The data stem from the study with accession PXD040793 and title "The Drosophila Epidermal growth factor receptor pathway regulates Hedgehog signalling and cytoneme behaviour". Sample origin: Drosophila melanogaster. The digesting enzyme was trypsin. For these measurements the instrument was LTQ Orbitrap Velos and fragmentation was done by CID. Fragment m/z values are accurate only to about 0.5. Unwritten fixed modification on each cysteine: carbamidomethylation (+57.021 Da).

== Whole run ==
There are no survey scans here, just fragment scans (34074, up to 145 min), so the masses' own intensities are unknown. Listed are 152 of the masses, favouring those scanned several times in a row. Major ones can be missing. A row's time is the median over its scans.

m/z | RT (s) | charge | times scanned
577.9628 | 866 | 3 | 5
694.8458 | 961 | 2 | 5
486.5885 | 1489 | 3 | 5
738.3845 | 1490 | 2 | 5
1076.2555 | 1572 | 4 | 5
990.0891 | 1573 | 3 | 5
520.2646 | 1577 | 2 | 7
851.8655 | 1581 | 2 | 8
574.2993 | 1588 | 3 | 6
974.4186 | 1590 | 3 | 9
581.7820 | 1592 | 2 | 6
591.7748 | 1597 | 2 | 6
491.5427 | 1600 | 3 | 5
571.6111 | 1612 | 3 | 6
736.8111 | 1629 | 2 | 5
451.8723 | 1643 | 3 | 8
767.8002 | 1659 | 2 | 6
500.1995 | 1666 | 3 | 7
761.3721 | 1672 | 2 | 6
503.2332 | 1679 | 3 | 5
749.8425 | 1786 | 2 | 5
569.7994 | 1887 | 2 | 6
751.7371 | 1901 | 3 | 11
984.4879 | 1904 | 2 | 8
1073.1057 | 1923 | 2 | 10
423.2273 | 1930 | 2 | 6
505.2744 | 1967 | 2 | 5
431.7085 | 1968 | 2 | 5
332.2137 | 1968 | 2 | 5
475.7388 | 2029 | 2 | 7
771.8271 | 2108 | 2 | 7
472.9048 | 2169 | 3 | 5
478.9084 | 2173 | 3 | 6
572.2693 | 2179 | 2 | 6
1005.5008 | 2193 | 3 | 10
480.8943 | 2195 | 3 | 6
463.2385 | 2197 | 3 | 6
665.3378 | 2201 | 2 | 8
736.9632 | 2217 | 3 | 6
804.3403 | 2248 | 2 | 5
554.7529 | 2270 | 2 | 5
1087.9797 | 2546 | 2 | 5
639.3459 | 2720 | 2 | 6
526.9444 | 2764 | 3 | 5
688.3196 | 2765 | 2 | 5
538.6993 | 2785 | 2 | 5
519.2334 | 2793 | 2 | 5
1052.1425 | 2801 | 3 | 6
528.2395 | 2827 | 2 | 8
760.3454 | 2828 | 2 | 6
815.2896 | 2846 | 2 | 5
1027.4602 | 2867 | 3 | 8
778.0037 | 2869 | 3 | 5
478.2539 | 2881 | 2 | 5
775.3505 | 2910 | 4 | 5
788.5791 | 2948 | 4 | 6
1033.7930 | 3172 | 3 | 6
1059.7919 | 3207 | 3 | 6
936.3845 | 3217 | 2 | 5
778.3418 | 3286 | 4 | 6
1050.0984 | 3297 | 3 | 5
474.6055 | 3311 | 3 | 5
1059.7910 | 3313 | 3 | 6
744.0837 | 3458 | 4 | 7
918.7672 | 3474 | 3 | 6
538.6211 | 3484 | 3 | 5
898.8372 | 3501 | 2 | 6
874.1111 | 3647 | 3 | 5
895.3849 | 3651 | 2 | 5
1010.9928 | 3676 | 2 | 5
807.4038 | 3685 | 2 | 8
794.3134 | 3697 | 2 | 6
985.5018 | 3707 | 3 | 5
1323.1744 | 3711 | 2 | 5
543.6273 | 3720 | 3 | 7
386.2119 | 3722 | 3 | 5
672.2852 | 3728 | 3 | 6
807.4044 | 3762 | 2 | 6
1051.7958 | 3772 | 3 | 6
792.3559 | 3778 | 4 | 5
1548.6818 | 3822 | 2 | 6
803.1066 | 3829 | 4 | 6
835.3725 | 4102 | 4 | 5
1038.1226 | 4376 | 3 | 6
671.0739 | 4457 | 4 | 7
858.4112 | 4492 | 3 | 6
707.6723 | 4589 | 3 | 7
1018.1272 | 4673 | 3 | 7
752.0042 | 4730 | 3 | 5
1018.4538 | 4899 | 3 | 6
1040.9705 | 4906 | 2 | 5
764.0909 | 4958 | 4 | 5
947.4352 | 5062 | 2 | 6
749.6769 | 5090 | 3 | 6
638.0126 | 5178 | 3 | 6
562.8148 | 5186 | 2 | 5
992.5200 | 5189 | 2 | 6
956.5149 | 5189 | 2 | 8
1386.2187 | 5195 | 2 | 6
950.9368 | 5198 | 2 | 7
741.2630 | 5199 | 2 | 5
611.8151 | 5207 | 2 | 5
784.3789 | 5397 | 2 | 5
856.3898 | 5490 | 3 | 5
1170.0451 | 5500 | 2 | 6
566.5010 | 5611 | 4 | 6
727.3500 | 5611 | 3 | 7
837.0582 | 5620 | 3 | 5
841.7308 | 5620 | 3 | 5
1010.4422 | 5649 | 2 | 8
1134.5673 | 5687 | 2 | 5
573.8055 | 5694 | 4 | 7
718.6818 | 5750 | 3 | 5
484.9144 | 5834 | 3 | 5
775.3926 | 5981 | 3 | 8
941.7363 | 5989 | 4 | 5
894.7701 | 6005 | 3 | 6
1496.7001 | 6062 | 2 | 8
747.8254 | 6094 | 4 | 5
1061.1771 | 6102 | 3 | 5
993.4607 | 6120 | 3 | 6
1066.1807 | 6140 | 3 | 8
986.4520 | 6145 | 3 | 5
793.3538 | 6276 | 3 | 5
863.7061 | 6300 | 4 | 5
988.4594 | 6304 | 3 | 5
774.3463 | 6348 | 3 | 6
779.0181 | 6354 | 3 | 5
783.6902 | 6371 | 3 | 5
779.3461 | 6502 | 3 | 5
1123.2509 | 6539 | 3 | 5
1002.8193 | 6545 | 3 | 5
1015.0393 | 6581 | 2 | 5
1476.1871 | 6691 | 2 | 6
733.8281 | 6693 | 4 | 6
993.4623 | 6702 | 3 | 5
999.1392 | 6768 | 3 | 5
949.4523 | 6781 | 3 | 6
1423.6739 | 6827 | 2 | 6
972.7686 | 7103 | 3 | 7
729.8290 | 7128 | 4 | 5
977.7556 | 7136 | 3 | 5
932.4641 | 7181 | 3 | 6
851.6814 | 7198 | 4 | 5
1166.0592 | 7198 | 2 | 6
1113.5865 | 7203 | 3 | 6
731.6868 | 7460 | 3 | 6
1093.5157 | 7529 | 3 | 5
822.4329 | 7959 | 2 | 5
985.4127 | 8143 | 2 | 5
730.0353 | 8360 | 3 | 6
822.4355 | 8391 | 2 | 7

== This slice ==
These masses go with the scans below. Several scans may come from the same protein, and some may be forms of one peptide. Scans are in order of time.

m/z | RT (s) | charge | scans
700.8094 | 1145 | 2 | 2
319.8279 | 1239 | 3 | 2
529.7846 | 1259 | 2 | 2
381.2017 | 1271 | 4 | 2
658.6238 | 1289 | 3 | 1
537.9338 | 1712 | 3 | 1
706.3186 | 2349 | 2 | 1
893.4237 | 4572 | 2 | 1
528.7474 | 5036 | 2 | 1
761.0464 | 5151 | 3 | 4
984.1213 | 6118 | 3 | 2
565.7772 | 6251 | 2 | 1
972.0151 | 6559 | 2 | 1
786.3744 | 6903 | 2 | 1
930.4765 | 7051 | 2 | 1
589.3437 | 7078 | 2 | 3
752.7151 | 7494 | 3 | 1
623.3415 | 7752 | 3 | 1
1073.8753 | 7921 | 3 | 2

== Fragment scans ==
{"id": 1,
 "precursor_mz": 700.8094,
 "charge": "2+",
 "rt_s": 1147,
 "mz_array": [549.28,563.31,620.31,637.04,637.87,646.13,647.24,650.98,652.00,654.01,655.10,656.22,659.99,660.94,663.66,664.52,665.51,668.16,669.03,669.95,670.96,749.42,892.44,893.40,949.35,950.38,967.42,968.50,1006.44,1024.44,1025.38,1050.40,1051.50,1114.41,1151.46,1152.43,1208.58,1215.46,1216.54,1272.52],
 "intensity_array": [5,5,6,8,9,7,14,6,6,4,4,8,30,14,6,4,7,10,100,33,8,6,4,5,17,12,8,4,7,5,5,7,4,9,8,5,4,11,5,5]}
Fragment assignments: no assignments
Leading candidate: no reliable match

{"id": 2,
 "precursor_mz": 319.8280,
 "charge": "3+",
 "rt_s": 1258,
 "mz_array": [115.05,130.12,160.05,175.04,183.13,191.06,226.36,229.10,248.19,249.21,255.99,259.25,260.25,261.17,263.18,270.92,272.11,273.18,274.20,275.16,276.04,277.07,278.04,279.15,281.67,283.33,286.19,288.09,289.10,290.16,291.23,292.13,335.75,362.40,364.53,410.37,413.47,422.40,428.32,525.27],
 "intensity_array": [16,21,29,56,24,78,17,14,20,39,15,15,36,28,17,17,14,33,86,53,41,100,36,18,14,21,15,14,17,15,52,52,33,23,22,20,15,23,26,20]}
Fragment assignments:
249.21: b2 +TM[Oxidation]
130.12: y1-17
277.07: y4^2 or b4^2
Leading candidate: TM[Oxidation]RM[Oxidation]KMK
Est. probability: 40%

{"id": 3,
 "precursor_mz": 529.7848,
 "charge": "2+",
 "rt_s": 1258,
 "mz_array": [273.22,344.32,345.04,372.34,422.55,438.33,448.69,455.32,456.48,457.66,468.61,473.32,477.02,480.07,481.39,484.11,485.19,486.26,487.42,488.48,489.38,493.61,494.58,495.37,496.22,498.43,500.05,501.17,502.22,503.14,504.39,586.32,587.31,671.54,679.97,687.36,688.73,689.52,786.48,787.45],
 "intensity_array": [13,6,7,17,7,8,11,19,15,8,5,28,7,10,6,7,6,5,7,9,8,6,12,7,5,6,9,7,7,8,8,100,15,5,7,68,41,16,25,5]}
Fragment assignments:
489.38: y5
586.32: y6 +P
687.36: y7 +T
786.48: y8 +V
273.22: b3 +SGQ
372.34: b4 +V
473.32: b5 +T
671.54: b7 +PT
455.32: b5-18
587.31: y6+i
787.45: y8+i
Leading candidate: SGQVTPTGVGR
Est. probability: 99%

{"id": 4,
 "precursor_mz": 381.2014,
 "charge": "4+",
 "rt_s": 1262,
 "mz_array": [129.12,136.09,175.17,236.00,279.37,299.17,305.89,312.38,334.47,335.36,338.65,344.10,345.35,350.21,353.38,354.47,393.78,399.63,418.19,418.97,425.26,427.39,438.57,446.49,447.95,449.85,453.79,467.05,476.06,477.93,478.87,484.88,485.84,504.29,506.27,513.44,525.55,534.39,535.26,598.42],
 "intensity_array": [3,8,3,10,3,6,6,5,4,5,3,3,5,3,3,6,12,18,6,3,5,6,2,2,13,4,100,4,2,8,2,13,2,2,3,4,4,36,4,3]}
Fragment assignments:
175.17: y1 +R
425.26: y3 +IH
484.88: y8^2
534.39: y9^2 +V
598.42: y10^2 +K
453.79: y11^3 +Y
299.17: a2
399.63: b6^2 or y10^3
447.95: b7-18^2 or y11-18^3
136.09: Imm-Y
Leading candidate: YYKVDENGKIHR
Est. probability: 99%

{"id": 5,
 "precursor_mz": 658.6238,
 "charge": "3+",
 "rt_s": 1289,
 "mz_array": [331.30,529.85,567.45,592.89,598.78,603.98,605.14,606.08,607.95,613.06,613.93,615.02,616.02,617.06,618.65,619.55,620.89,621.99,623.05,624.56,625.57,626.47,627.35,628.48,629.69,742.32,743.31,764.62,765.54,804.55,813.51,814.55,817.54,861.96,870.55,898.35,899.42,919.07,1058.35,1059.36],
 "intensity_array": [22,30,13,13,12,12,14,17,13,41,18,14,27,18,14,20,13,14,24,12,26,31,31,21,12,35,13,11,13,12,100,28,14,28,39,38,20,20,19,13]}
Fragment assignments:
627.35: y5
742.32: y6 +D
898.35: y8 +GV
1058.35: y9 +C
813.51: y15^2
870.55: y16^2 +N
919.07: y17^2 +P
613.06: y17^3
817.54: b8
567.45: b11^2 +VCG
529.85: y9^2 or b10-18^2
607.95: y11^2 or b12-18^2
743.31: y6+i
899.42: y8+i
1059.36: y9+i
Leading candidate: HPNPGQEGVCGVDEHGER
Est. probability: 99%

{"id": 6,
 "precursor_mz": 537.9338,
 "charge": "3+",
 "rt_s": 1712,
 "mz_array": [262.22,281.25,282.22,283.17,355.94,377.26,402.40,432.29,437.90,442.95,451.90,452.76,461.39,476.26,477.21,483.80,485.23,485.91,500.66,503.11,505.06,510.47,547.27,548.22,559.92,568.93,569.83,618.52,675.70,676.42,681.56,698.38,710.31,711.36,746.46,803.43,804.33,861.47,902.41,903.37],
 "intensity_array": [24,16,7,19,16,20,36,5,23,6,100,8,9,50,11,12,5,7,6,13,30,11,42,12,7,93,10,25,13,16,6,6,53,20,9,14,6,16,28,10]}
Fragment assignments:
262.22: y2 +SR
377.26: y3 +D
476.26: y4 +V
547.27: y5 +A
710.31: y6 +Y
681.56: y13^2
803.43: b8
402.40: b8^2
902.41: b9 +V
451.90: b9^2
568.93: b11^2 +YA
618.52: b12^2 +V
675.70: b13^2 +D
442.95: b9-18^2
559.92: b11-18^2
355.94: y6^2 or b10^3
477.21: y4+i
548.22: y5+i
711.36: y6+i
804.33: b8+i
903.37: b9+i
Leading candidate: LHHGVSGDVYAVDSR
Est. probability: 99%

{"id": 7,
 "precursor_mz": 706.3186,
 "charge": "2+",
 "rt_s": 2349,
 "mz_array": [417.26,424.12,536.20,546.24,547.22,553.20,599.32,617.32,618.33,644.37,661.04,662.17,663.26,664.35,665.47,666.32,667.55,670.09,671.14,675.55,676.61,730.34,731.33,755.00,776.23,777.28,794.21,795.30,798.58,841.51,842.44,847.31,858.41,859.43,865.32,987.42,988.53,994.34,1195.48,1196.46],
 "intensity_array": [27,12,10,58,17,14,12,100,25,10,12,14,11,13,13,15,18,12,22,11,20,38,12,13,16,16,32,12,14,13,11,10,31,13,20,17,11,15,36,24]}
Fragment assignments:
417.26: y3 +KNR
546.24: y4 +E
617.32: y5 +A
536.20: b4
664.35: b5 +Q
599.32: y5-18
987.42: y8-18
547.22: y4+i
618.33: y5+i
988.53: y8-18+i
Leading candidate: DQYEQMAEKNR
Est. probability: 99%

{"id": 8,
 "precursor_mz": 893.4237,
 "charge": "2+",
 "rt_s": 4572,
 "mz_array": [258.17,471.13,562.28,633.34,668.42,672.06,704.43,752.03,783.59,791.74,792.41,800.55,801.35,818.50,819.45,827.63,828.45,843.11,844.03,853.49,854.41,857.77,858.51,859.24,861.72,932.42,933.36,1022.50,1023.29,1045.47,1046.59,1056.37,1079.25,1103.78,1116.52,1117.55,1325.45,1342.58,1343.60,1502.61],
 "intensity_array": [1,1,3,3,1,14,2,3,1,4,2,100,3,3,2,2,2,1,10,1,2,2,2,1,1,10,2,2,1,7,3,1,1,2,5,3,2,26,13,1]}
Fragment assignments:
562.28: y4
633.34: y5 +A
704.43: y6 +A
818.50: y7 +N
932.42: y8 +N
1045.47: y9 +L
1116.52: y10 +A
1342.58: y12 +PE
672.06: y12^2
752.03: y13^2 +C
800.55: y14^2 +P
844.03: y15^2 +S
854.41: b8
819.45: y7+i
933.36: y8+i
1046.59: y9+i
1117.55: y10+i
1343.60: y12+i
Leading candidate: VSPCPEALNNAACNIR
Est. probability: 99%

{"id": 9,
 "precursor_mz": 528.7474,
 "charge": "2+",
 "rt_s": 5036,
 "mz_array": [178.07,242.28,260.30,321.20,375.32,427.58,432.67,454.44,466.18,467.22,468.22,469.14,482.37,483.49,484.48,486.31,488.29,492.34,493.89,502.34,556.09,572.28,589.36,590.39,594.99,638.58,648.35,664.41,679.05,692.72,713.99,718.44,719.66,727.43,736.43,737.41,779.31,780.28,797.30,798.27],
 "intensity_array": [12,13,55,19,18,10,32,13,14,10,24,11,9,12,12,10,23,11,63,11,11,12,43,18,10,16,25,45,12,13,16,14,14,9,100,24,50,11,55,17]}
Fragment assignments:
260.30: y2 +IK
375.32: y3 +D
488.29: y4 +I
589.36: y5 +T
736.43: y6 +F
321.20: b2 +CC
468.22: b3 +F
797.30: b6 +TID
242.28: y2-18
718.44: y6-18
779.31: b6-18
590.39: y5+i
737.41: y6+i
780.28: b6-18+i
798.27: b6+i
Leading candidate: CCFTIDIK
Est. probability: 99%

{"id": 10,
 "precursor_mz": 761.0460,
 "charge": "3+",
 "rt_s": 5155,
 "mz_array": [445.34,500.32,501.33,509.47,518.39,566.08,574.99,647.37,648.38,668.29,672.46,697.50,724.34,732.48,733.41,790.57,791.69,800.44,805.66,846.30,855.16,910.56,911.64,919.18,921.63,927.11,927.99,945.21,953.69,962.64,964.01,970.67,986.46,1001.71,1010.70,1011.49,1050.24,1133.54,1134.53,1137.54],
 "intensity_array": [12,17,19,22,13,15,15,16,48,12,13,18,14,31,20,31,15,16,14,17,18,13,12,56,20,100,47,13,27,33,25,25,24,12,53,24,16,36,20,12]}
Fragment assignments:
445.34: y4
672.46: y6 +NL
800.44: y7 +Q
986.46: y8 +W
1133.54: y9 +F
1010.70: y18^2
518.39: b10^2
574.99: b11^2 +I
648.38: b12^2 +F
805.66: b14^2 +WQ
919.18: b16^2 +NL
962.64: b17^2 +S
509.47: b10-18^2
732.48: b13-18^2
953.69: y16^2 or b17-18^2
1134.53: y9+i
Leading candidate: FNGGGHINHTIFWQNLSPNK
Est. probability: 90%

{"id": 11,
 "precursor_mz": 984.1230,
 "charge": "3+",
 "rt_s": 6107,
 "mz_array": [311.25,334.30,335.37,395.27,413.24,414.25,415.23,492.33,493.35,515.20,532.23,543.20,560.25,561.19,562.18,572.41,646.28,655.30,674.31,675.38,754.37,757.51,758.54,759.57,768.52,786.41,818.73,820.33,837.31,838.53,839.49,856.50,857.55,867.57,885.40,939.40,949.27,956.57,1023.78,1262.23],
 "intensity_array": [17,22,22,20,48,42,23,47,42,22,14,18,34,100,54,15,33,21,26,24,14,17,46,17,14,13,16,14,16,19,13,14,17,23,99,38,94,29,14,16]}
Fragment assignments: no assignments
Leading candidate: no reliable match

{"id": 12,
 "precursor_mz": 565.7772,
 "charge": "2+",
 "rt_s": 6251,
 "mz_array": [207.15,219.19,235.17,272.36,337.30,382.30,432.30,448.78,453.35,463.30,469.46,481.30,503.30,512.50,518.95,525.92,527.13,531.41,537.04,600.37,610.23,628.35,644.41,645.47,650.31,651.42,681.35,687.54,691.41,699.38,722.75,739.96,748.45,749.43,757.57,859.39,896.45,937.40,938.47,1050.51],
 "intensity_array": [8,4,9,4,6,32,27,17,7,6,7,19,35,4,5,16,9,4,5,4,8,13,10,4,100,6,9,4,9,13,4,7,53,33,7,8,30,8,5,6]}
Fragment assignments:
272.36: y2 +PR
432.30: y3 +C
503.30: y4 +A
650.31: y5 +F
749.43: y6 +V
896.45: y7 +F
448.78: y7^2
235.17: b2 +SF
382.30: b3 +F
481.30: b4 +V
628.35: b5 +F
699.38: b6 +A
859.39: b7 +C
463.30: b4-18
610.23: b5-18
681.35: b6-18
207.15: a2
453.35: a4
600.37: a5
651.42: y5+i
Leading candidate: SFFVFACPR
Est. probability: 99%

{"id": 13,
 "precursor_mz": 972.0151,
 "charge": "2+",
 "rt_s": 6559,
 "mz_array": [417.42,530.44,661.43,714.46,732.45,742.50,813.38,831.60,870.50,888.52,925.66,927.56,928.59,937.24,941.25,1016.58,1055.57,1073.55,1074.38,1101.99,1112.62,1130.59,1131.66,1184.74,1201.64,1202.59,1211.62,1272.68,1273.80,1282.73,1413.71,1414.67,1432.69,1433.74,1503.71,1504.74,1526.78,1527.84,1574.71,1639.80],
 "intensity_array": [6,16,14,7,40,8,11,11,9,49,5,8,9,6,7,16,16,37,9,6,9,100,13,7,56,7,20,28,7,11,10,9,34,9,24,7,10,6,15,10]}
Fragment assignments:
417.42: y3 +IER
530.44: y4 +L
661.43: y5 +M
732.45: y6 +A
831.60: y7 +V
888.52: y8 +G
1016.58: y9 +Q
1073.55: y10 +G
1130.59: y11 +G
1201.64: y12 +A
1272.68: y13 +A
1432.69: y14 +C
1503.71: y15 +A
1574.71: y16 +A
742.50: b8
813.38: b9 +A
870.50: b10 +G
927.56: b11 +G
1055.57: b12 +Q
1211.62: b14 +GV
1282.73: b15 +A
1413.71: b16 +M
1526.78: b17 +L
1639.80: b18 +I
1184.74: y12-17
1112.62: b13 or y11-18
1074.38: y10+i
1131.66: y11+i
1202.59: y12+i
1273.80: y13+i
1433.74: y14+i
1504.74: y15+i
1527.84: b17+i
Leading candidate: LGVVAACAAGGQGVAMLIER
Est. probability: 99%

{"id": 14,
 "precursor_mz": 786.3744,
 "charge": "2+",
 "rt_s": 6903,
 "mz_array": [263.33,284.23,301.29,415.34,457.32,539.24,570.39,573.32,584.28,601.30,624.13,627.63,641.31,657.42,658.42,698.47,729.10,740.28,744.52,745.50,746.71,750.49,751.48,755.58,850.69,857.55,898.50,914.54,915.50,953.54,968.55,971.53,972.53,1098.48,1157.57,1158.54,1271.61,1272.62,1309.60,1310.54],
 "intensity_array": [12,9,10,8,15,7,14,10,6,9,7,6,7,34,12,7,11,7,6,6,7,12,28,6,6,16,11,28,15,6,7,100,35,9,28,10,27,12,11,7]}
Fragment assignments:
263.33: y2 +PF
457.32: y4 +GH
570.39: y5 +I
657.42: y6 +S
857.55: y8 +SL
914.54: y9 +G
971.53: y10 +G
1157.57: y11 +W
1271.61: y12 +N
301.29: b2 +WN
415.34: b3 +N
601.30: b4 +W
1309.60: b12
953.54: y10-18
627.63: y12-18^2
284.23: b2-17
584.28: b4-17
641.31: b5-17
698.47: b6-17
898.50: b8-17
1098.48: b10-17
573.32: a4
972.53: y10+i
1158.54: y11+i
1272.62: y12+i
1310.54: b12+i
Leading candidate: WNNWGGSLSIGHPF
Est. probability: 99%

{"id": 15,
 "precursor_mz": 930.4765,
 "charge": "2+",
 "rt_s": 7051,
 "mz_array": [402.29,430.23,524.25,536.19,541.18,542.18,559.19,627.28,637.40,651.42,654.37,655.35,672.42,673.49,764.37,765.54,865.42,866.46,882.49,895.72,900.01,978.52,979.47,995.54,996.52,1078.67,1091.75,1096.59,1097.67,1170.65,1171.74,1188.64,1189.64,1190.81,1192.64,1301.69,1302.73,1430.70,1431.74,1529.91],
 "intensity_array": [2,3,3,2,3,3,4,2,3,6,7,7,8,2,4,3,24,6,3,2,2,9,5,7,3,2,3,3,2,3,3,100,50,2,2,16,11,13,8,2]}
Fragment assignments:
536.19: y5
764.37: y7 +LD
865.42: y8 +T
978.52: y9 +L
1188.64: y11 +PL
1301.69: y12 +L
1430.70: y13 +E
430.23: b4
559.19: b5 +E
672.42: b6 +L
882.49: b8 +PL
995.54: b9 +L
1096.59: b10 +T
1170.65: y11-18
541.18: b5-18
654.37: b6-18
655.35: b6-17
1078.67: b10-18
1192.64: b11-17
673.49: b6+i
866.46: y8+i
979.47: y9+i
996.52: b9+i
1097.67: b10+i
1189.64: y11+i
1302.73: y12+i
1431.74: y13+i
Leading candidate: SENVELPLLTLDSAACK
Est. probability: 99%

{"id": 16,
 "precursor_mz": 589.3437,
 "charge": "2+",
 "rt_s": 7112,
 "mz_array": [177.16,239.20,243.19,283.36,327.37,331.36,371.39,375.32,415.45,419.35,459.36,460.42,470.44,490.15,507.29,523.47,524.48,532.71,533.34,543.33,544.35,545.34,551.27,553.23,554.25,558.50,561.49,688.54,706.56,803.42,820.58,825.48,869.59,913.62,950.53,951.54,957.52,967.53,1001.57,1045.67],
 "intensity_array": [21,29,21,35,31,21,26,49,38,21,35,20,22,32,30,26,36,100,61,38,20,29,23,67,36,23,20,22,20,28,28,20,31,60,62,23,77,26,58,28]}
Fragment assignments: no assignments
Leading candidate: unknown

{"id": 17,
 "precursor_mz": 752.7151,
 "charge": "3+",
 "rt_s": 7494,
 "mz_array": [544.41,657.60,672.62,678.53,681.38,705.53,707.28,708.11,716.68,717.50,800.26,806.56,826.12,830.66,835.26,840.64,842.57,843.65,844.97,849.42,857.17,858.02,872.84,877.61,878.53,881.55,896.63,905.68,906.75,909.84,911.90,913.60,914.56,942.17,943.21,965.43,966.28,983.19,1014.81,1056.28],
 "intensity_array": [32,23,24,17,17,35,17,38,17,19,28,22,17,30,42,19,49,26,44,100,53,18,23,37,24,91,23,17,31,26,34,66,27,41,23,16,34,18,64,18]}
Fragment assignments:
544.41: y5
657.60: y6 +I
842.57: y8 +GQ
913.60: y9 +A
1014.81: y18^2
672.62: b11^2
708.11: b12^2 +A
800.26: b14^2 +GQ
857.17: b15^2 +I
906.75: b16^2 +V
942.17: b17^2 +A
896.63: y9-17
843.65: y8+i
914.56: y9+i
Leading candidate: DIDSWEIHEAFAGQIVANLK
Est. probability: 90%

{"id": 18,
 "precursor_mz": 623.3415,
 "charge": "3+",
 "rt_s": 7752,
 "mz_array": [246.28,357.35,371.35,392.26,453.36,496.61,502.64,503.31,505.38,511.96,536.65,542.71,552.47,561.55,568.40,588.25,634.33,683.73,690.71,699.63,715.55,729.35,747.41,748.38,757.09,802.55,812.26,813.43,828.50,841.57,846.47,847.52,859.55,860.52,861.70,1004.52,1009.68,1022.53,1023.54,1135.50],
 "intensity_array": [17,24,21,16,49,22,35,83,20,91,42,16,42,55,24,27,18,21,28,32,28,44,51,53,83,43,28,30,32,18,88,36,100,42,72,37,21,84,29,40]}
Fragment assignments:
246.28: y2 +VK
503.31: y4 +QE
715.55: y6 +VI
802.55: y7 +S
859.55: y8 +G
1022.53: y9 +Y
511.96: y9^2
561.55: y10^2 +V
699.63: y12^2 +YI
757.09: y13^2 +D
813.43: y14^2 +I
634.33: b5
846.47: b7 +IV
1009.68: b8 +Y
505.38: b8^2
683.73: b12^2
812.26: b14^2 +QE
861.70: b15^2 +V
828.50: b7-18
568.40: b10-18^2
747.41: b6 or b13^2
847.52: b7+i
860.52: y8+i
1023.54: y9+i
Leading candidate: ELIDYIVYGSVIQEVK
Est. probability: 99%

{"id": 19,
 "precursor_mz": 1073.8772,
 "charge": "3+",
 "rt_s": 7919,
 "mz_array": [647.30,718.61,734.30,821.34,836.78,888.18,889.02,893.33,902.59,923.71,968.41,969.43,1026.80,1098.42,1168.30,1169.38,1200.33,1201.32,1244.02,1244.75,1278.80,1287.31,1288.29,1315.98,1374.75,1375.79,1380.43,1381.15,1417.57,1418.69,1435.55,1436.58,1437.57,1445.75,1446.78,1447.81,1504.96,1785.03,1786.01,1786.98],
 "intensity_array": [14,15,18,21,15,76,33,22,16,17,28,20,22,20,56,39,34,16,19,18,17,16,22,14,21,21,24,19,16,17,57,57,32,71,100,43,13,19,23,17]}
Fragment assignments:
647.30: y6
734.30: y7 +S
821.34: y8 +S
968.41: y9 +F
1168.30: y11 +AE
1435.55: y14 +PAV
888.18: y17^2 +PEL
923.71: y18^2 +A
902.59: b8
1374.75: b12
1445.75: b13 +A
836.78: b15^2 +PE
1785.03: b16 +L
893.33: b16^2
1026.80: b19^2 +PAV
1200.33: b22^2 +AEF
1244.02: b23^2 +S
1287.31: b24^2 +S
1315.98: b25^2 +G
1380.43: b26^2 +E
1417.57: y14-18
1244.75: b11-17
718.61: y14^2 or a7
969.43: y9+i
1169.38: y11+i
1375.79: b12+i
1436.58: y14+i
1786.01: b16+i
Leading candidate: LALLSTFRPDFLAPELPAVAEFSSGETM[Oxidation]GH
Est. probability: 90%

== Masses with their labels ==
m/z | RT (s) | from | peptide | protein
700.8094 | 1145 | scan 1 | no label | -
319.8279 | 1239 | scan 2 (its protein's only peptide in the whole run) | TM[Oxidation]RM[Oxidation]KMK (only a guess) | mbl-RD, if the peptide is right (rests on one peptide)
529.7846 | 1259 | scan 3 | SGQVTPTGVGR | Skel
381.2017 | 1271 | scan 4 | YYKVDENGKIHR | RpS27A
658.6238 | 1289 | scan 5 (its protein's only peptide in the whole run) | HPNPGQEGVCGVDEHGER | barc (rests on one peptide)
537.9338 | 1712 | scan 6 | LHHGVSGDVYAVDSR | Skel
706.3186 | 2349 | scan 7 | DQYEQMAEKNR | KRT16 of Homo sapiens (or a close relative), a contaminant
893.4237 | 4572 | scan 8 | VSPCPEALNNAACNIR | Npc2g
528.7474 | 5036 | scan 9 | CCFTIDIK | Npc2g
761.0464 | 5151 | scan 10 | FNGGGHINHTIFWQNLSPNK | Sod2
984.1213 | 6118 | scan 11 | no label | -
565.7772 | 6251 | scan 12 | SFFVFACPR | eIF3l
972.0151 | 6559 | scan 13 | LGVVAACAAGGQGVAMLIER | Mtpbeta
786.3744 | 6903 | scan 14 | WNNWGGSLSIGHPF | Mtpbeta
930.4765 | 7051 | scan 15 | SENVELPLLTLDSAACK | Npc2g
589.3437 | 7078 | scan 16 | no label | -
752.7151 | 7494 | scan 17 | DIDSWEIHEAFAGQIVANLK | Mtpbeta
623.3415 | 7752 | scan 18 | ELIDYIVYGSVIQEVK | Mtpbeta
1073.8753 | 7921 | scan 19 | LALLSTFRPDFLAPELPAVAEFSSGETM[Oxidation]GH | Mtpbeta

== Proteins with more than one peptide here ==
- Scans 3 and 6: 2 peptides of Protein Skeletor, isoforms B/C (Skel, Q9VGY6). These scans cover residues 43-57 and 645-655 of its 784 residues.
- Scans 8, 9 and 15: 3 peptides of RE56164p (Npc2g, Q8IGP0). These scans cover residues 54-69, 98-114 and 158-165 of its 168 residues.
- Scans 13, 14, 17, 18 and 19: 5 peptides of acetyl-CoA C-acyltransferase (Mtpbeta, O77466). These scans cover residues 86-101, 186-215, 363-382, 408-421 and 443-462 of its 469 residues.